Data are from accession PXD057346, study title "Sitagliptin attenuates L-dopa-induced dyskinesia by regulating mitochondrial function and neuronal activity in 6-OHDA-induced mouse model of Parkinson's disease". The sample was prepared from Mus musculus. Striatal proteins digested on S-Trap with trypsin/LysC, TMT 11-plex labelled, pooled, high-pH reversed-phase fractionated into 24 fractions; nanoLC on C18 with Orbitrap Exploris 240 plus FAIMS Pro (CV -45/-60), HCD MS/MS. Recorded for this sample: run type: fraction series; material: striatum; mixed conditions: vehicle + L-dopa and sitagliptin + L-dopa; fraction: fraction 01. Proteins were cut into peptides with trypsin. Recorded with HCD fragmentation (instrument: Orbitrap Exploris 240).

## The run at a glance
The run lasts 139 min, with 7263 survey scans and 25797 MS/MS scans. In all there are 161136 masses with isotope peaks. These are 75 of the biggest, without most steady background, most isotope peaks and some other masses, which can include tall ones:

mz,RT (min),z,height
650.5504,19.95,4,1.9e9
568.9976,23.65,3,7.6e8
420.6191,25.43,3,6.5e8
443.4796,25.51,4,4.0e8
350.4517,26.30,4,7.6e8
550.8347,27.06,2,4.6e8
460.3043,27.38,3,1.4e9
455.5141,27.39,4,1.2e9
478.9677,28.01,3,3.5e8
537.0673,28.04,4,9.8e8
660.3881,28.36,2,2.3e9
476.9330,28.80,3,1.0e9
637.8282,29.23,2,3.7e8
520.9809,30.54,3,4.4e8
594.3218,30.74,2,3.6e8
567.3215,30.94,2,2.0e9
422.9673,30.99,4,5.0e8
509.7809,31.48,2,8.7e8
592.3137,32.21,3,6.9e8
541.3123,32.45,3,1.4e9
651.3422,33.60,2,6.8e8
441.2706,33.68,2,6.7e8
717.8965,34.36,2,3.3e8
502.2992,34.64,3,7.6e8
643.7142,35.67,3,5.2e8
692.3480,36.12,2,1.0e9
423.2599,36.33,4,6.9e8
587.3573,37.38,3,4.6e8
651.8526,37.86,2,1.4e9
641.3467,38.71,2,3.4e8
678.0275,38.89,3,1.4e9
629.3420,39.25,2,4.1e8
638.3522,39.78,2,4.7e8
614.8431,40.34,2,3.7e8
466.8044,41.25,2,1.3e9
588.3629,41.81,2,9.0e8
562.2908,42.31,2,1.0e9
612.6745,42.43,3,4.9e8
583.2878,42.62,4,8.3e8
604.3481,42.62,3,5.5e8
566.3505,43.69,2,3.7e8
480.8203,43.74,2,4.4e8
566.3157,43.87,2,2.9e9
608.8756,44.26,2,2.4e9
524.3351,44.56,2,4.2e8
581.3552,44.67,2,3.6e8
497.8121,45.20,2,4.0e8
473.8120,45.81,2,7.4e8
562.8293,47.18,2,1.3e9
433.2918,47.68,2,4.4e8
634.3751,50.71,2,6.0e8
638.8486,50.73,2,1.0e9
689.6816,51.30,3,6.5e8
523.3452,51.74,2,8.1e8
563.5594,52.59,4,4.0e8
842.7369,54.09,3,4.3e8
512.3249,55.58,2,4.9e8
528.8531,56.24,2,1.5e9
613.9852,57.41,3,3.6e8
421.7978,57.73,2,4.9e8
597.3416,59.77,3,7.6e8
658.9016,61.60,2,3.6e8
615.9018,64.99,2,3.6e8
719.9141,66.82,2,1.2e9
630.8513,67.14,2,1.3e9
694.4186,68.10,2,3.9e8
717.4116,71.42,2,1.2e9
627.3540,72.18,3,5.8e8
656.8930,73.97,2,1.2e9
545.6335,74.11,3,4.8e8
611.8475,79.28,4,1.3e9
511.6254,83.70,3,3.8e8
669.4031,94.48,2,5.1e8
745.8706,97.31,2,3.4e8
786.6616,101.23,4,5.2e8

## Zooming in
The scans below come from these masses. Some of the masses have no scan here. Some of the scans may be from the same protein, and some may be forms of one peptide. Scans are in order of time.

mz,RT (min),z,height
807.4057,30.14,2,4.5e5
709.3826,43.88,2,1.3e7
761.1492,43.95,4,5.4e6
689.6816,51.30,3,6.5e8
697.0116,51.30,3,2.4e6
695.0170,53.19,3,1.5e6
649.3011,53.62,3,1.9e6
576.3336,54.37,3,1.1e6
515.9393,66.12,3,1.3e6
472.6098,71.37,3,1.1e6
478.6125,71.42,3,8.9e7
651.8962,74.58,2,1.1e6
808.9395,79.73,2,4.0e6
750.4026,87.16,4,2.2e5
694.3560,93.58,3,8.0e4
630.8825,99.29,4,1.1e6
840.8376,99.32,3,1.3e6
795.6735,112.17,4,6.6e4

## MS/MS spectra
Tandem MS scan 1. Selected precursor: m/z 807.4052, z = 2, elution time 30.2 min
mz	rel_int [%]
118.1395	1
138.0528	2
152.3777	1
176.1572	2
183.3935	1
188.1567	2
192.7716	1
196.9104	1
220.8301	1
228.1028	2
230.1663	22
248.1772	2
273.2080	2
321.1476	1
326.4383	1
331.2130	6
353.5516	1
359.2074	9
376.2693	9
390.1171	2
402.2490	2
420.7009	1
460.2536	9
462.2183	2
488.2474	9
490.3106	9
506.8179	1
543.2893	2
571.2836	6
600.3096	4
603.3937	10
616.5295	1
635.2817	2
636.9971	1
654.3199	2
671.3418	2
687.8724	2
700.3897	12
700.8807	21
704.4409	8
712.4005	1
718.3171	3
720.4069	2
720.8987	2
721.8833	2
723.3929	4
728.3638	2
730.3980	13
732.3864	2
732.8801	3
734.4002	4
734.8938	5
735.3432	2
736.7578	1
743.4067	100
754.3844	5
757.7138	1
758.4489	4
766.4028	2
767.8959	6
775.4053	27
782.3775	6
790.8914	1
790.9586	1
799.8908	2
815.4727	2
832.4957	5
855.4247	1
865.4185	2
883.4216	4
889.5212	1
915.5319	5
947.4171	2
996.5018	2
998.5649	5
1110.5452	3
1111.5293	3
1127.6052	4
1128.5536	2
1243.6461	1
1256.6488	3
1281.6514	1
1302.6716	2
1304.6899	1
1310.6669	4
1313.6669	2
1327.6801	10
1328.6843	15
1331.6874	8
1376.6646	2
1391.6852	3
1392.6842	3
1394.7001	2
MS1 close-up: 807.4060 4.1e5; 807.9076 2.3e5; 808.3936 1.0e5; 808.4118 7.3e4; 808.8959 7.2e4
Fragment ions:
775.4053 precursor-CH4SO++
230.1663 cleaved tag
603.3937 y3+
359.2074 b1+
376.2693 y1+
490.3106 y2+
460.2536 a2+
488.2474 b2+
704.4409 y4+
331.2130 a1+
571.2836 b3-CH4SO+
832.4957 y5+
915.5319 y6-CH4SO+
718.3171 b4-CH4SO+
815.4727 y5-NH3+
635.2817 b3+
947.4171 b6-CH4SO+
Top candidate: [+229.1629]-EEM[+15.9949]M[+15.9949]QTLNK[+229.1629] (99%)

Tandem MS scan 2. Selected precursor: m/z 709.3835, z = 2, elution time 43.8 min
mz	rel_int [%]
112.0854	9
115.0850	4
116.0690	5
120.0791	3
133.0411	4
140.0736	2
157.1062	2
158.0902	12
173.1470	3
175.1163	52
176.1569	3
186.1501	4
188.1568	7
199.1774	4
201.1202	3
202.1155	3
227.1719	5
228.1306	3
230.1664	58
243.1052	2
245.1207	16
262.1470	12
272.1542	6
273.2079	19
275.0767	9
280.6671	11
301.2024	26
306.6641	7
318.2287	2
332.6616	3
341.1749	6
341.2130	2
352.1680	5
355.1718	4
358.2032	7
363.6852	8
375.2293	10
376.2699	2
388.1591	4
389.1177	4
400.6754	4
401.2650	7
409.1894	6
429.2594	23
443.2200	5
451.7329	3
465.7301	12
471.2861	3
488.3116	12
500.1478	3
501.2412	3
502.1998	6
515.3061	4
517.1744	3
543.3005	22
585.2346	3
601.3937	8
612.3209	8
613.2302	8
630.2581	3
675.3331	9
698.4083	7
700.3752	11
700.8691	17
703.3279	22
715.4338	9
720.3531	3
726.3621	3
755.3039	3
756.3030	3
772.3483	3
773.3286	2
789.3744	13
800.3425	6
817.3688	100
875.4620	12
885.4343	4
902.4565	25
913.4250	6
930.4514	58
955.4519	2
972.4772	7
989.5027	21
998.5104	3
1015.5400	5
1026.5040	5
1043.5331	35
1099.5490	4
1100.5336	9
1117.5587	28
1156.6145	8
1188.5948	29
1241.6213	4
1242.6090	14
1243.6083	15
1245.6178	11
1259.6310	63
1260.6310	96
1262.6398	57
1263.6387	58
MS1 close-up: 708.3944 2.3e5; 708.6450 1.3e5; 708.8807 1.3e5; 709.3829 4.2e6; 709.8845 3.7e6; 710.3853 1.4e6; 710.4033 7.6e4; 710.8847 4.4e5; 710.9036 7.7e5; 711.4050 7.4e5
Fragment ions:
817.3688 b5+
230.1664 cleaved tag
930.4514 b6+
175.1163 y1+
1043.5331 b7+
1117.5587 y9+
301.2024 b1+
902.4565 a6+
429.2594 b2+
703.3279 b4+
543.3005 b3+
989.5027 y8+
273.2079 a1+
700.8691 precursor-NH3++
245.1207 y2-NH3+
789.3744 a5+
488.3116 y4+
158.0902 y1-NH3+
262.1470 y2+
875.4620 y7+
700.3752 precursor-H2O++
375.2293 y3+
275.0767 int(NC[+57.0215])
675.3331 a4+
1100.5336 y9-NH3+
715.4338 y6+
112.0854 immonium R-NH3
601.3937 y5+
1156.6145 b8+
972.4772 y8-NH3+
698.4083 y6-NH3+
358.2032 y3-NH3+
401.2650 a2+
502.1998 int(NC[+57.0215]NI)
913.4250 b6-NH3+
800.3425 b5-NH3+
227.1719 int(IL)
1015.5400 a7+
1026.5040 b7-NH3+
133.0411 immonium C(cam)
389.1177 int(NC[+57.0215]N)
388.1591 int(C[+57.0215]NI)
199.1774 int(IL-CO)
515.3061 a3+
1099.5490 y9-H2O+
517.1744 int(QNC[+57.0215]N)
471.2861 y4-NH3+
201.1202 int(LS)
501.2412 int(C[+57.0215]NIL)
228.1306 int(NI)
341.2130 int(NIL)
243.1052 int(QN)
157.1062 y1-H2O+
Top candidate: [+229.1629]-AQNC[+57.0215]NILLSR (99%)

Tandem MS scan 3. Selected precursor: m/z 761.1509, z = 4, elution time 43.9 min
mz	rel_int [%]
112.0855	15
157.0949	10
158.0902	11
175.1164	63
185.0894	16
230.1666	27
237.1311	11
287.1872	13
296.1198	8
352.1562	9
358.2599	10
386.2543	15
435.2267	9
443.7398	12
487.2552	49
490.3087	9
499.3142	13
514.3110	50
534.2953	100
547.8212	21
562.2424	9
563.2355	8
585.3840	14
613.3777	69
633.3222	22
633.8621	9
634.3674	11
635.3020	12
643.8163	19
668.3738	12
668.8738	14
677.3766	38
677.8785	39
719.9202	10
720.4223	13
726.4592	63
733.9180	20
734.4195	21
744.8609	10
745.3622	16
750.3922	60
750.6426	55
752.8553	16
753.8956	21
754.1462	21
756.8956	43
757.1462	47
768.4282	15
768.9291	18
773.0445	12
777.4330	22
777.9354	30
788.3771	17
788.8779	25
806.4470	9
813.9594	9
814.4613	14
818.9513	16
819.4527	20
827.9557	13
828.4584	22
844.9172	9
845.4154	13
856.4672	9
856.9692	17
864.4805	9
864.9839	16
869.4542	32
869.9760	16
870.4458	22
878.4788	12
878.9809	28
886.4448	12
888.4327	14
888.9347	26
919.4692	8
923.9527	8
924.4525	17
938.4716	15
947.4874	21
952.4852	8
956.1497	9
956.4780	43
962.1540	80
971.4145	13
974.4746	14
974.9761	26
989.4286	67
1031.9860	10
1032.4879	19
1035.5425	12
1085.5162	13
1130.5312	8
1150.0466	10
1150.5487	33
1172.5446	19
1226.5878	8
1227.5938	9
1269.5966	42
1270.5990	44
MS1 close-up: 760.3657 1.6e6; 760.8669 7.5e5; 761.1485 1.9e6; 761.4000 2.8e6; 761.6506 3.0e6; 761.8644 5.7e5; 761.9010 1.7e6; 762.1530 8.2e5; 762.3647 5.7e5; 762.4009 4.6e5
Fragment ions:
613.3777 b4+
175.1164 y1+
726.4592 b5+
514.3110 b3+
487.2552 y9++
757.1462 precursor-NH3++++ M+1
1270.5990 y12-NH3+ M+1
756.8956 precursor-NH3++++
956.4780 y9-NH3+
1269.5966 y12-NH3+
677.8785 b11++ M+1
677.3766 b11++
777.9354 b13++ M+1
230.1666 cleaved tag
974.9761 y19++ M+1
888.9347 y17++ M+1
788.8779 y15++ M+1
633.3222 y6+
828.4584 b14++ M+1
777.4330 b13++
734.4195 b12++ M+1
547.8212 b8++
733.9180 b12++
819.4527 b14-H2O++ M+1
1032.4879 y20++ M+1
643.8163 y12++
1172.5446 y11-NH3+
768.9291 b13-H2O++ M+1
788.3771 y15++
924.4525 y18++ M+1
745.3622 y14++ M+1
185.0894 int(PS)
818.9513 b14-H2O++
386.2543 b2+
768.4282 b13-H2O++
112.0855 immonium R-NH3
974.4746 y19++
668.8738 b11-H2O++ M+1
888.4327 y17++
585.3840 a4+
827.9557 b14++
287.1872 b1+
1085.5162 y10-NH3+
845.4154 y16++ M+1
443.7398 y8++
878.4788 b15++
668.3738 b11-H2O++
635.3020 y12-NH3++
634.3674 b10++ M+1
158.0902 y1-NH3+
157.0949 int(PS-CO)
1031.9860 y20++
744.8609 y14++
1150.0466 y22-NH3++
358.2599 a2+
435.2267 y8-NH3++
490.3087 b7++
844.9172 y16++
633.8621 b10++
923.9527 y18++
Top candidate: [+229.1629]-GVQVLPRDTASLSTTPSESPRAQATSR (99%)

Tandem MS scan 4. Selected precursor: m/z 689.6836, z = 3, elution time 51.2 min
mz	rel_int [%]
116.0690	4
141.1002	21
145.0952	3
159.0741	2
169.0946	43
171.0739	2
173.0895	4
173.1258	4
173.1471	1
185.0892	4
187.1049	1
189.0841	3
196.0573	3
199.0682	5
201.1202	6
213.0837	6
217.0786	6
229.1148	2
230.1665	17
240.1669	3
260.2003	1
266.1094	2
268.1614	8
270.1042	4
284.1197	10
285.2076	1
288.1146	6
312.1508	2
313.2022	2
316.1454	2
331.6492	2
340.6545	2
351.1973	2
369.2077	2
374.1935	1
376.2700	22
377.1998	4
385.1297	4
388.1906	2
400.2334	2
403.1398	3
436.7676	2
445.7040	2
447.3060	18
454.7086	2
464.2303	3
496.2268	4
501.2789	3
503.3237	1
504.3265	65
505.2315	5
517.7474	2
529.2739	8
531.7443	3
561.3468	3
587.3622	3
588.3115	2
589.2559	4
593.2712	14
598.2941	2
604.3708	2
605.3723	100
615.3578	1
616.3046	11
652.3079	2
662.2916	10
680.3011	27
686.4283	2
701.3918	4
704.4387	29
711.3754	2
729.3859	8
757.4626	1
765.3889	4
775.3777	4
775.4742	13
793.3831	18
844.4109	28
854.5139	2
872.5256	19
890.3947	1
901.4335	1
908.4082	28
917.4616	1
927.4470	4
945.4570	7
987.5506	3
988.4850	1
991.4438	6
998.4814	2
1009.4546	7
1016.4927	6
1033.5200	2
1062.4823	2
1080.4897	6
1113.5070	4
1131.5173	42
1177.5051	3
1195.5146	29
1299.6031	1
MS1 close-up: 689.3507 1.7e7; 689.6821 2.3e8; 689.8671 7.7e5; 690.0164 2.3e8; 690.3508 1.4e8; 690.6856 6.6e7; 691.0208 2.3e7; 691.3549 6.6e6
Fragment ions:
605.3723 y4+
504.3265 y3+
169.0946 int(PA)
1131.5173 b9-CH4SO+
1195.5146 b9+
704.4387 y5+
908.4082 b6+
844.4109 b6-CH4SO+
680.3011 b4+
376.2700 y1+
141.1002 int(PA-CO)
872.5256 y7+
447.3060 y2+
793.3831 b5+
230.1665 cleaved tag
593.2712 b3+
775.4742 y6+
616.3046 b4-CH4SO+
662.2916 b4-H2O+
284.1197 int(ADP)
268.1614 int(PAV)
729.3859 b5-CH4SO+
529.2739 b3-CH4SO+
1009.4546 b7+
945.4570 b7-CH4SO+
213.0837 int(DP)
991.4438 b7-H2O+
288.1146 int(DTA)
217.0786 int(SE)
1080.4897 b8+
1016.4927 b8-CH4SO+
201.1202 int(SL)
199.0682 int(SE-H2O)
765.3889 a5+
173.1258 int(SL-CO)
775.3777 b5-H2O+
270.1042 int(DTA-H2O)
185.0892 int(DP-CO)
173.0895 int(TA)
377.1998 b1+
1177.5051 b9-H2O+
189.0841 int(SE-CO)
587.3622 y4-H2O+
403.1398 int(DTAD)
464.2303 b2+
145.0952 int(TA-CO)
987.5506 y8+
316.1454 int(SLD)
229.1148 int(LD)
369.2077 int(PAVT)
1062.4823 b8-H2O+
436.7676 y7++
686.4283 y5-H2O+
854.5139 y7-H2O+
400.2334 b2-CH4SO+
159.0741 int(TG)
652.3079 a4+
890.3947 b6-H2O+
757.4626 y6-H2O+
1299.6031 b11-CH4SO+
Top candidate: [+229.1629]-M[+15.9949]SESLDTADPAVTGAK[+229.1629] (99%)

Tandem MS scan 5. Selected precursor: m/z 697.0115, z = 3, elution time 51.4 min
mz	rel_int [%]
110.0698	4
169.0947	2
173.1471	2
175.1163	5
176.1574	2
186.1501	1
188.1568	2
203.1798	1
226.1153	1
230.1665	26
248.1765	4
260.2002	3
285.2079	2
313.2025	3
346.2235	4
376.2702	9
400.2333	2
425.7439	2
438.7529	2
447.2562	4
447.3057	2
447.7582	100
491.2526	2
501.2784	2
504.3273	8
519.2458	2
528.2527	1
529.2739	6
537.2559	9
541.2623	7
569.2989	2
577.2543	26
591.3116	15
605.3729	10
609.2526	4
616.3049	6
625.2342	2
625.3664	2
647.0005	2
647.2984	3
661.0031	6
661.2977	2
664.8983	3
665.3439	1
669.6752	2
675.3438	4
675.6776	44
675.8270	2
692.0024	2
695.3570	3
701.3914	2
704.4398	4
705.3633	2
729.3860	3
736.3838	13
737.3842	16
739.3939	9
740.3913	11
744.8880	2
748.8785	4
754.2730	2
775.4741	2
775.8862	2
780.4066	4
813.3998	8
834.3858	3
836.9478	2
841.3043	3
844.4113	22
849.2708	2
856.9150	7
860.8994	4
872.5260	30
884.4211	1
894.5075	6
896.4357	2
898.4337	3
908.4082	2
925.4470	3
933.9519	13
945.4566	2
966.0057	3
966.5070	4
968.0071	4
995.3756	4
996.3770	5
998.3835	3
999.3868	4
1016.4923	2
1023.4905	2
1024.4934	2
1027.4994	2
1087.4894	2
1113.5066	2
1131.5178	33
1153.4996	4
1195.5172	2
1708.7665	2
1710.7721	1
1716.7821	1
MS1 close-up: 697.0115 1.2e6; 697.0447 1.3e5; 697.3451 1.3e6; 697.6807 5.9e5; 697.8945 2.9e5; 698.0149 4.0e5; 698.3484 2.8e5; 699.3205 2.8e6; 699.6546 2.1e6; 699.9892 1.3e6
Fragment ions: -
Top candidate: no peptide assigned

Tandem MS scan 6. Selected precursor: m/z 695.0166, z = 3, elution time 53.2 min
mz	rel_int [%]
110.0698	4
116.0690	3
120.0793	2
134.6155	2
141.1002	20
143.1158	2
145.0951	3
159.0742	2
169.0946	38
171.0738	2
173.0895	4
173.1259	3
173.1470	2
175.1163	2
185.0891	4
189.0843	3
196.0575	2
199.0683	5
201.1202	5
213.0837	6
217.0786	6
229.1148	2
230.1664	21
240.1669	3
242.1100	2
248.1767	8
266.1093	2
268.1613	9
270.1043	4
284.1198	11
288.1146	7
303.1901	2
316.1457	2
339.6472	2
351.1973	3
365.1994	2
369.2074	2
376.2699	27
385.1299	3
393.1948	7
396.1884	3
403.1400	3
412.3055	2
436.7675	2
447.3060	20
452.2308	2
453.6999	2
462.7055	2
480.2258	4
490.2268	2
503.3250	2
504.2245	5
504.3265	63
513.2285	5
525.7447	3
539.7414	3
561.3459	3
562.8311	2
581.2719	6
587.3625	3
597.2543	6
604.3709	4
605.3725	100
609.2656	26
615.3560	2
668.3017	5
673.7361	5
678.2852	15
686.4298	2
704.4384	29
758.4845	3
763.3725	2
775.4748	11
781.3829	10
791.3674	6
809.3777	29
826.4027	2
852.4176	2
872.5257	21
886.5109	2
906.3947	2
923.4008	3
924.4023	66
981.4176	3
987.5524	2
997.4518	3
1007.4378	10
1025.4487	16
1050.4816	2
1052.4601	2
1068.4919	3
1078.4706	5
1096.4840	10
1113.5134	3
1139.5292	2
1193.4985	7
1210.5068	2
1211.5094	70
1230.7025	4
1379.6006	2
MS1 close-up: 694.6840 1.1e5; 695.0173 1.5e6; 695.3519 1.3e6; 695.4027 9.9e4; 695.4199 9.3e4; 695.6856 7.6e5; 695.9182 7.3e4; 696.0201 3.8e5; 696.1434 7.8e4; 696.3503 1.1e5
Against scan 4, this peptide measures about 16.00 Da heavier. Recurring here: that scan's y2+, y3+, y4+, y5+, y6+, y7+, y7++ and y8+. Moved by the same mass: scan 4's b1+ to 393.1948, b2+ to 480.2258, b3+ to 609.2656, b5+ to 809.3777, b6+ to 924.4023.
Fragment ions:
605.3725 y4+
1211.5094 b9+
924.4023 b6+
504.3265 y3+
169.0946 int(PA)
809.3777 b5+
704.4384 y5+
376.2699 y1+
609.2656 b3+
230.1664 cleaved tag
872.5257 y7+
447.3060 y2+
141.1002 int(PA-CO)
1025.4487 b7+
678.2852 b4-H2O+
284.1198 int(ADP)
775.4748 y6+
1007.4378 b7-H2O+
1096.4840 b8+
781.3829 a5+
268.1613 int(PAV)
1193.4985 b9-H2O+
288.1146 int(DTA)
393.1948 b1+
791.3674 b5-H2O+
213.0837 int(DP)
217.0786 int(SE)
581.2719 a3+
199.0683 int(SE-H2O)
1078.4706 b8-H2O+
201.1202 int(SL)
480.2258 b2+
173.0895 int(TA)
185.0891 int(DP-CO)
270.1043 int(DTA-H2O)
587.3625 y4-H2O+
1068.4919 a8+
173.1259 int(SL-CO)
189.0843 int(SE-CO)
403.1400 int(DTAD)
997.4518 a7+
145.0951 int(TA-CO)
1379.6006 b11+
369.2074 int(PAVT)
436.7675 y7++
987.5524 y8+
906.3947 b6-H2O+
229.1148 int(LD)
452.2308 a2+
316.1457 int(SLD)
159.0742 int(TG)
303.1901 y4++
365.1994 a1+
686.4298 y5-H2O+
Top candidate: [+229.1629]-M[+31.9898]SESLDTADPAVTGAK[+229.1629] (90%)

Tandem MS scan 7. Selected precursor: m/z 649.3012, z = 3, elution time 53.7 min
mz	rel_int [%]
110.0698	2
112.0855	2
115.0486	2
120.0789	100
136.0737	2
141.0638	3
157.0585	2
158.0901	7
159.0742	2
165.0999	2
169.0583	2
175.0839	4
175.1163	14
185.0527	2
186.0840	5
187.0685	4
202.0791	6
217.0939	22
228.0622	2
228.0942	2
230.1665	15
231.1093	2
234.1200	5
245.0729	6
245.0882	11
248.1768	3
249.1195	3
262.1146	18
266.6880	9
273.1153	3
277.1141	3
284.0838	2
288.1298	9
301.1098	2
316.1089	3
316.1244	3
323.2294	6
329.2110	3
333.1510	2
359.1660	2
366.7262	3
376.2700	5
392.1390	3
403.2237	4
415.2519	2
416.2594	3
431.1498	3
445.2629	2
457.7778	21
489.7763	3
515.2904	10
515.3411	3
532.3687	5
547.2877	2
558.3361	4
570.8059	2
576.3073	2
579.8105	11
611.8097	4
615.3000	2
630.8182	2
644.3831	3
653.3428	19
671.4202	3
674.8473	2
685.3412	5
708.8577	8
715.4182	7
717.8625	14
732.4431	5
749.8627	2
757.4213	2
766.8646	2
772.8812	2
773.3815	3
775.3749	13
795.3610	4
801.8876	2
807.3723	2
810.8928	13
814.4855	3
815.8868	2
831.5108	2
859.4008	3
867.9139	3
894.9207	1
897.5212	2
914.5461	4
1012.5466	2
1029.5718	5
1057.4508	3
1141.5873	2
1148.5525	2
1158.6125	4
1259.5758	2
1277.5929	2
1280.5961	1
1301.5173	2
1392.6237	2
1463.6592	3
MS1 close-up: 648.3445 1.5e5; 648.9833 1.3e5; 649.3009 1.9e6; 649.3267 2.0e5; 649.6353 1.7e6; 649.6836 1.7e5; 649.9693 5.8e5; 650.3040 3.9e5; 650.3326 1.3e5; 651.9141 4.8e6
Fragment ions: -
Top candidate: not identified

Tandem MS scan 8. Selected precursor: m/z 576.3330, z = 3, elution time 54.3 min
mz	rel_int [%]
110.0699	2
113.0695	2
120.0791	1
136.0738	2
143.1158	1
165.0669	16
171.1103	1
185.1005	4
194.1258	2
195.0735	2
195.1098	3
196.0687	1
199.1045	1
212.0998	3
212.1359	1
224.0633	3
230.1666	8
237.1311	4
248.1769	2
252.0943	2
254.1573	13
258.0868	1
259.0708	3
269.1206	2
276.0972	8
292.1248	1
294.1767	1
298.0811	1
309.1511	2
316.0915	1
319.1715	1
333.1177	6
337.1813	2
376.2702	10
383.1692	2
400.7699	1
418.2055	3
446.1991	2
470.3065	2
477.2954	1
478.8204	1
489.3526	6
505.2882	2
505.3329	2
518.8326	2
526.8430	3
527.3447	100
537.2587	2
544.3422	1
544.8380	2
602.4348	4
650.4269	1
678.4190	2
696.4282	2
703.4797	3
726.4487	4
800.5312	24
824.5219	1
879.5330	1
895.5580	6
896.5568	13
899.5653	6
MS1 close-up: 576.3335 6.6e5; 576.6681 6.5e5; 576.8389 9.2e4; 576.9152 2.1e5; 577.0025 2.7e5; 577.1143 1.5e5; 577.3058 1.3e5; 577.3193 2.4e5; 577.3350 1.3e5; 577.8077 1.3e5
Fragment ions:
527.3447 y7++
800.5312 y5+
254.1573 int(PR)
376.2702 y1+
230.1666 cleaved tag
276.0972 b2+
333.1177 b3+
489.3526 y2+
602.4348 y3+
726.4487 y11++
259.0708 b2-NH3+
212.0998 b2-CH4SO+
418.2055 a4+
703.4797 y4+
269.1206 b3-CH4SO+
518.8326 y7-NH3++
470.3065 y6-NH3++
678.4190 int(PRPTII)
446.1991 b4+
171.1103 int(GI)
316.0915 b3-NH3+
478.8204 y6++
400.7699 y5++
199.1045 int(PT)
258.0868 b2-H2O+
143.1158 int(GI-CO)
Top candidate: M[+15.9949]QGILDPRPTIIK[+229.1629] (99%)

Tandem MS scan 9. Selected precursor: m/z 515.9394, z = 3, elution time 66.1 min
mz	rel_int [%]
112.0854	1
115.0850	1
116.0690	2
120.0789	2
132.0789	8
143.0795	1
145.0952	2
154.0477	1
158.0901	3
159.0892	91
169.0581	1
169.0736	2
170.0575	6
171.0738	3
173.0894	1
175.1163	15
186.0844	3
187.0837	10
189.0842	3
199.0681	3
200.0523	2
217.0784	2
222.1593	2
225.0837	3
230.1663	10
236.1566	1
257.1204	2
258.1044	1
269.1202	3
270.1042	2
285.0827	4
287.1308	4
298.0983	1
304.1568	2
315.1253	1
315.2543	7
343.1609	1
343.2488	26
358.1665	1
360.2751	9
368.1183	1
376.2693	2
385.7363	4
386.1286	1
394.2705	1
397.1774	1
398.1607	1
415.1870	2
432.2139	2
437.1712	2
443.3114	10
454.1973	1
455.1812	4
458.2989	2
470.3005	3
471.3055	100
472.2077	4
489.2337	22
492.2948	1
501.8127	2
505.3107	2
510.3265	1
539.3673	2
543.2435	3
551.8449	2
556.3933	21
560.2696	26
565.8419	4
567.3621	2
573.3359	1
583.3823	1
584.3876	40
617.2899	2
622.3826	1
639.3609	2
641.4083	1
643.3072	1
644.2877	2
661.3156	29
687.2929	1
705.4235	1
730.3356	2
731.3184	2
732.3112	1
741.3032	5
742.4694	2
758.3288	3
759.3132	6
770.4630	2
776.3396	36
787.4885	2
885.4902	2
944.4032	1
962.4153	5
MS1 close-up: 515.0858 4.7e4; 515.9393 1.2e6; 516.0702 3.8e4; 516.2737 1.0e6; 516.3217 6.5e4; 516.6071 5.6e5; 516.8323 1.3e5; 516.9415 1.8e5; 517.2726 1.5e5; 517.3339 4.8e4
Fragment ions:
471.3055 b2+
159.0892 immonium W
584.3876 b3+
776.3396 y7+
661.3156 y6+
343.2488 b1+
560.2696 y5+
489.2337 y4+
556.3933 a3+
175.1163 y1+
230.1663 cleaved tag
443.3114 a2+
315.2543 a1+
759.3132 y7-NH3+
962.4153 y8+
472.2077 y4-NH3+
287.1308 y2-NH3+
186.0844 int(GQ)
189.0842 int(DT-CO)
199.0681 int(DT-H2O)
158.0901 y1-NH3+
758.3288 y7-H2O+
543.2435 y5-NH3+
304.1568 y2+
742.4694 a4+
415.1870 y3-NH3+
257.1204 int(AGQ)
217.0784 int(DT)
644.2877 y6-NH3+
432.2139 y3+
770.4630 b4+
567.3621 b3-NH3+
885.4902 b5+
145.0952 int(TA-CO)
315.1253 int(GQE)
258.1044 int(QE)
944.4032 y8-H2O+
358.1665 int(TAGQ)
112.0854 immonium R-NH3
643.3072 y6-H2O+
173.0894 int(TA)
Top candidate: [+229.1629]-LQIWDTAGQER (45%); else [+229.1629]-LQLWDTAGQER (30%); else [+229.1629]-IQIWDTAGQER (15%); else [+229.1629]-IQLWDTAGQER (5%)
The sequence fits with Ile and with Leu.

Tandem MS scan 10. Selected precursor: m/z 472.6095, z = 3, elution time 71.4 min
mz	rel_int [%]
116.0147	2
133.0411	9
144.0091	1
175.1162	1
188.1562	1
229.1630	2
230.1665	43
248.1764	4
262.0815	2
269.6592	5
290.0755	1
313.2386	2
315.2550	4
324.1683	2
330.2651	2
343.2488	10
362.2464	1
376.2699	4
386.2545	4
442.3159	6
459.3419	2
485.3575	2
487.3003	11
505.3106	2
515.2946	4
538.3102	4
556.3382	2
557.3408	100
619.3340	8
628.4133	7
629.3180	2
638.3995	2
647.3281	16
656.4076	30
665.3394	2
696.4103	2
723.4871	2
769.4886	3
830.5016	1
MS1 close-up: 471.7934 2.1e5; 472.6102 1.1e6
Fragment ions:
557.3408 b3+
230.1665 cleaved tag
656.4076 b4+
647.3281 y3+
487.3003 y2+
343.2488 b1+
133.0411 immonium C(cam)
628.4133 a4+
442.3159 b2+
376.2699 y1+
315.2550 a1+
769.4886 b5+
324.1683 y3++
629.3180 y3-H2O+
638.3995 b4-H2O+
Top candidate: [+229.1629]-LVDVIC[+57.0215]E[-18.0106]K[+229.1629] (90%)

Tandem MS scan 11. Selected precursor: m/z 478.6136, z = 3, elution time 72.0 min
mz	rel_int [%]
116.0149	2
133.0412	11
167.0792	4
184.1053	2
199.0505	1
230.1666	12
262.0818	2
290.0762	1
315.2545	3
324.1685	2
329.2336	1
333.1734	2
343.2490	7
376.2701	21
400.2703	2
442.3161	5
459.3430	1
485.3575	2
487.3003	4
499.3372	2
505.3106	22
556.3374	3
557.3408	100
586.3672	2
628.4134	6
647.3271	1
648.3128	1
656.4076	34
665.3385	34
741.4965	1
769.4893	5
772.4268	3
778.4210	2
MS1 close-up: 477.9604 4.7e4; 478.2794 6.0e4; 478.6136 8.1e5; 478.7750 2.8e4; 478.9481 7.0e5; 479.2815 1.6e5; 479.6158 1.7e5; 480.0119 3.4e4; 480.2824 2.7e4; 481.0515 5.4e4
Compared with scan 10, the neutral mass is about 18.01 Da heavier. Recurring here: scan 10's b1+, b2+, b3+, b4+, b5+ and y1+. Shifted by that mass, divided by the ion's charge: that scan's y2+ to 505.3106, y3+ to 665.3385, y3++ to 333.1734.
Fragment ions:
557.3408 b3+
656.4076 b4+
665.3385 y3+
505.3106 y2+
376.2701 y1+
230.1666 cleaved tag
133.0412 immonium C(cam)
343.2490 b1+
628.4134 a4+
442.3161 b2+
769.4893 b5+
487.3003 y2-H2O+
315.2545 a1+
262.0818 int(C[+57.0215]E-CO)
333.1734 y3++
778.4210 y4+
324.1685 y3-H2O++
741.4965 a5+
647.3271 y3-H2O+
648.3128 y3-NH3+
290.0762 int(C[+57.0215]E)
Top candidate: [+229.1629]-LVDVIC[+57.0215]EK[+229.1629] (99%)

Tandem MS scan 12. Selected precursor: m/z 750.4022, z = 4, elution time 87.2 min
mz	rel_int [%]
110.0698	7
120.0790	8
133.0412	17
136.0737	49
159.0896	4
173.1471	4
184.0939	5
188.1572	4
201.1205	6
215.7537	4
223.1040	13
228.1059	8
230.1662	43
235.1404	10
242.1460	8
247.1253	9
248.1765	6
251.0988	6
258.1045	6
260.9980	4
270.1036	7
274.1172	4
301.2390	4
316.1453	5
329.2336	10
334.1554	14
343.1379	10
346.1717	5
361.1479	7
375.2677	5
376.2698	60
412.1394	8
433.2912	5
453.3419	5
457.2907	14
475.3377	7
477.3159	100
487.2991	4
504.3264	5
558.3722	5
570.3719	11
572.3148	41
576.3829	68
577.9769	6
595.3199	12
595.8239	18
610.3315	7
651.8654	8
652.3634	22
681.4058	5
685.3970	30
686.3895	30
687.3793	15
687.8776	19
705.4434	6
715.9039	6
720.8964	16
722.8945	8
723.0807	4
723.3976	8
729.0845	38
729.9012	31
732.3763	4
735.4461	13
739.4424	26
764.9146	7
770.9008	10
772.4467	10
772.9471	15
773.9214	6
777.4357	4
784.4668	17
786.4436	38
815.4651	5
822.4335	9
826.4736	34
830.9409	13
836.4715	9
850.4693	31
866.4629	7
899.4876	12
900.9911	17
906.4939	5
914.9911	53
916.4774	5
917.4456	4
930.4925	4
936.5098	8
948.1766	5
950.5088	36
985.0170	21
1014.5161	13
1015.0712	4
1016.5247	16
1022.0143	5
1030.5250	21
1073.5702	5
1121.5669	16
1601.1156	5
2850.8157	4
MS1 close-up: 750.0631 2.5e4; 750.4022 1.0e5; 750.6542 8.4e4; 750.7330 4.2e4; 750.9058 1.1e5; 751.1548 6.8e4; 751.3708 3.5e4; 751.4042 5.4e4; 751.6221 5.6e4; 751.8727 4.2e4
Fragment ions:
477.3159 y2+
576.3829 y3+
376.2698 y1+
914.9911 b12++
136.0737 immonium Y
230.1662 cleaved tag
572.3148 b3+
786.4436 b10++
950.5088 b13++
826.4736 y5+
850.4693 b11++
729.9012 b9++
685.3970 b4+
686.3895 b8++
739.4424 y4+
1030.5250 b14++
784.4668 b5+
133.0412 immonium C(cam)
1121.5669 b16-H2O++
720.8964 b9-H2O++
687.3793 int(VDDK[+229.1629])
457.2907 b2+
223.1040 int(SY-CO)
1014.5161 b7+
899.4876 b6+
329.2336 b1+
343.1379 int(C[+57.0215]LS-H2O)
770.9008 y11++
242.1460 int(LQ)
361.1479 int(C[+57.0215]LS)
201.1205 int(SL)
258.1045 int(QE)
251.0988 int(SY)
558.3722 y3-H2O+
1022.0143 b14-NH3++
777.4357 b10-H2O++
301.2390 a1+
274.1172 int(C[+57.0215]L)
Top candidate: [+229.1629]-VQDLVDDK[+229.1629]SLQEAC[+57.0215]LSYVTK[+229.1629] (99%)

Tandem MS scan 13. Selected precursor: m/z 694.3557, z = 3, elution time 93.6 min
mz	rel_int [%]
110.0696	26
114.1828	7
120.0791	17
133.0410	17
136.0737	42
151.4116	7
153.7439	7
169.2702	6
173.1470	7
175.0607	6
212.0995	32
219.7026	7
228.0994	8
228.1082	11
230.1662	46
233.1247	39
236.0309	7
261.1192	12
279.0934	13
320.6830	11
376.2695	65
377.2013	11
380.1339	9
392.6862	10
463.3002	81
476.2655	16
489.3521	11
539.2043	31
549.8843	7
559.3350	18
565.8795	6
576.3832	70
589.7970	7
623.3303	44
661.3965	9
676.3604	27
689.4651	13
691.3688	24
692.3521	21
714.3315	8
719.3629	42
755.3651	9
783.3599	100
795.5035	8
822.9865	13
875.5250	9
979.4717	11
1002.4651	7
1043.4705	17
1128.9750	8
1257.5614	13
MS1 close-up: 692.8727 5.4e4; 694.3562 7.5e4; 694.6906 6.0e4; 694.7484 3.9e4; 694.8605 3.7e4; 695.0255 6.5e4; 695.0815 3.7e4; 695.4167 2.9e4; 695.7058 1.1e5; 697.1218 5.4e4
Fragment ions:
783.3599 b4+
463.3002 y2+
576.3832 y3+
376.2695 y1+
230.1662 cleaved tag
623.3303 b3+
136.0737 immonium Y
719.3629 b4-CH4SO+
233.1247 int(PY-CO)
539.2043 int(PYYD)
559.3350 b3-CH4SO+
1043.4705 b6+
120.0791 immonium F
133.0410 immonium C(cam)
476.2655 b2+
279.0934 int(YD)
689.4651 y4+
1257.5614 b8-CH4SO+
261.1192 int(PY)
979.4717 b6-CH4SO+
377.2013 b1+
755.3651 a4+
875.5250 y6+
Top candidate: [+229.1629]-M[+15.9949]VFC[+57.0215]PYYDAILSK[+229.1629] (99%)

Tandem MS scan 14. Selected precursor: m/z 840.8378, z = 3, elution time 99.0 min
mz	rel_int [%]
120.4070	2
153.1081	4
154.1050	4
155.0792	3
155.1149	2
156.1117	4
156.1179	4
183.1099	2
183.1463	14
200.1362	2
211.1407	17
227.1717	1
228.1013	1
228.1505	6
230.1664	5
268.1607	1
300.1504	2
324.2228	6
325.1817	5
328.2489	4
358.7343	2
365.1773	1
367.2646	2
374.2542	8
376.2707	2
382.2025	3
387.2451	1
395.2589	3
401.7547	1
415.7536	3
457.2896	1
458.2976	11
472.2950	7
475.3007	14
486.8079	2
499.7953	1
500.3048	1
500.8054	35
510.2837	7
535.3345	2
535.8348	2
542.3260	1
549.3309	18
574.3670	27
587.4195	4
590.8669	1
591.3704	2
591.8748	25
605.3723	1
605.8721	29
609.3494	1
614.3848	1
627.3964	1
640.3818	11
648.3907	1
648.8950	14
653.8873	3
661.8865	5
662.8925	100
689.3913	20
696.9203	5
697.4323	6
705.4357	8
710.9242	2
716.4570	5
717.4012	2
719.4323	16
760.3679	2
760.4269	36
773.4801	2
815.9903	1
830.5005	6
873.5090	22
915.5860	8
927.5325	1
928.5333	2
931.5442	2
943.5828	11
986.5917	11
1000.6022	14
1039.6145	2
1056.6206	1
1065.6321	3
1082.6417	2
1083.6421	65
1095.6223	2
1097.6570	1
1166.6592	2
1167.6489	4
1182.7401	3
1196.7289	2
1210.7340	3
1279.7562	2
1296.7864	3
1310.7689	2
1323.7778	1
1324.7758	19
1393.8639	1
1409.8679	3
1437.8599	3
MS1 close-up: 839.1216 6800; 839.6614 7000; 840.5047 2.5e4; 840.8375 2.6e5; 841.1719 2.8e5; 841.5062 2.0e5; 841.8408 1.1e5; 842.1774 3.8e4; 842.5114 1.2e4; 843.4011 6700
Fragment ions:
500.8054 b6++
1000.6022 b6+
943.5828 b5+
915.5860 a5+
472.2950 b5++
230.1664 cleaved tag
716.4570 b2+
587.4195 b1+
358.7343 b2++
773.4801 b3+
387.2451 b3++
Top candidate: [+229.1629]-K[+229.1629]EGIGGFYK[+229.1629]GIAPNLIR (85%)

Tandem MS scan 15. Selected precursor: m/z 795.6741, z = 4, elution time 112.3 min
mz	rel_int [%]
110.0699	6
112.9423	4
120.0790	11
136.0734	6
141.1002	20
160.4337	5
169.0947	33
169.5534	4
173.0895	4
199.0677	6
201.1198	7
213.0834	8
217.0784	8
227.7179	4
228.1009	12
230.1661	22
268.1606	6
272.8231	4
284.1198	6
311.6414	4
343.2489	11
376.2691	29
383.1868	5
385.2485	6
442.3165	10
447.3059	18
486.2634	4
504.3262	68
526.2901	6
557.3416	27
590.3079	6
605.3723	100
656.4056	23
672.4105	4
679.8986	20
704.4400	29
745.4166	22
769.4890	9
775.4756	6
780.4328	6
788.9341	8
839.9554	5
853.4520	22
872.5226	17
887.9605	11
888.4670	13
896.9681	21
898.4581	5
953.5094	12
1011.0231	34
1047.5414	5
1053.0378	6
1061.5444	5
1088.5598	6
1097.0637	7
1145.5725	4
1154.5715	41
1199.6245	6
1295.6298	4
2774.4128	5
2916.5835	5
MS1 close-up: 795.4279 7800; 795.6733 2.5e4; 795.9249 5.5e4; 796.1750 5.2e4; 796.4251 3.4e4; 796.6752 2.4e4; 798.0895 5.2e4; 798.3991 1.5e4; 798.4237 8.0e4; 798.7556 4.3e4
Against scan 11, this peptide measures about 1745.85 Da heavier. Shared peaks include that scan's b1+, b2+, b3+, b4+, b5+ and y1+.
Fragment ions:
605.3723 y4+
504.3262 y3+
1154.5715 b17++
1011.0231 b14++
169.0947 int(PA)
376.2691 y1+
704.4400 y5+
557.3416 b3+
656.4056 b4+
853.4520 b11++
230.1661 cleaved tag
745.4166 b9++
896.9681 b12++
679.8986 b8++
141.1002 int(PA-CO)
447.3059 y2+
872.5226 y7+
888.4670 b12-H2O++ M+1
953.5094 b13++
887.9605 b12-H2O++
343.2489 b1+
442.3165 b2+
769.4890 b5+
213.0834 int(DP)
217.0784 int(SE)
788.9341 b10++
201.1198 int(SL)
1097.0637 b16++
590.3079 int(CEK[+229.1629])
284.1198 int(ADP)
268.1606 int(PAV)
775.4756 y6+
1053.0378 b15-NH3++
199.0677 int(SE-H2O)
1088.5598 b16-NH3++
1061.5444 b15++
383.1868 int(DPAV)
173.0895 int(TA)
1145.5725 b17-H2O++
Top candidate: [+229.1629]-LVDVICEK[+229.1629]MSESLDTADPAVTGAK[+229.1629] (99%)

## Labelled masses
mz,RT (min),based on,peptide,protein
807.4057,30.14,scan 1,[+229.1629]-EEM[+15.9949]M[+15.9949]QTLNK[+229.1629],Daam1
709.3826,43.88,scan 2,[+229.1629]-AQNC[+57.0215]NILLSR,Daam1
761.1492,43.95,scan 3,[+229.1629]-GVQVLPRDTASLSTTPSESPRAQATSR,Gphn
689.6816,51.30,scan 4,[+229.1629]-M[+15.9949]SESLDTADPAVTGAK[+229.1629],Rab3a
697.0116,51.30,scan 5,not assigned,-
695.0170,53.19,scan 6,[+229.1629]-M[+31.9898]SESLDTADPAVTGAK[+229.1629],Rab3a
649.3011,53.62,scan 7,not assigned,-
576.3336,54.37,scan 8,M[+15.9949]QGILDPRPTIIK[+229.1629],Gphn
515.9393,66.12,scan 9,[+229.1629]-LQIWDTAGQER (I or L uncertain),Rab3a (or a close relative)
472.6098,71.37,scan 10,[+229.1629]-LVDVIC[+57.0215]E[-18.0106]K[+229.1629],Rab3a
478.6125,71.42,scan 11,[+229.1629]-LVDVIC[+57.0215]EK[+229.1629],Rab3a
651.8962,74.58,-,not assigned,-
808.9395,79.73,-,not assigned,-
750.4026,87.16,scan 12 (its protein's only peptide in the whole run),[+229.1629]-VQDLVDDK[+229.1629]SLQEAC[+57.0215]LSYVTK[+229.1629],Nprl2 (rests on one peptide)
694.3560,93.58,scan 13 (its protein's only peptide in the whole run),[+229.1629]-M[+15.9949]VFC[+57.0215]PYYDAILSK[+229.1629],Tcp11l1 (rests on one peptide)
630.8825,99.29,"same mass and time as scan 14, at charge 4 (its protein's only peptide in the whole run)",[+229.1629]-K[+229.1629]EGIGGFYK[+229.1629]GIAPNLIR,Slc25a32 (rests on one peptide)
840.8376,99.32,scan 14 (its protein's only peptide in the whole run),[+229.1629]-K[+229.1629]EGIGGFYK[+229.1629]GIAPNLIR,Slc25a32 (rests on one peptide)
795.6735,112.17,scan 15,[+229.1629]-LVDVICEK[+229.1629]MSESLDTADPAVTGAK[+229.1629],Rab3a

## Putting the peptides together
- Scans 1 and 2: 2 peptides of Disheveled-associated activator of morphogenesis 1 (Daam1, Q8BPM0). These scans cover residues 481-489 and 692-701 of its 1077 residues.
- Scans 3 and 8: 2 peptides of Gephyrin (Gphn, Q8BUV3). These scans cover residues 252-278 and 679-691 of its 769 residues.
- Scans 4, 6, 9, 10, 11 and 15: 4 peptides of Ras-related protein Rab-3A (Rab3a, P63011). These scans cover residues 73-83 and 179-202 of its 220 residues. 1 of the peptides could also come from a close relative.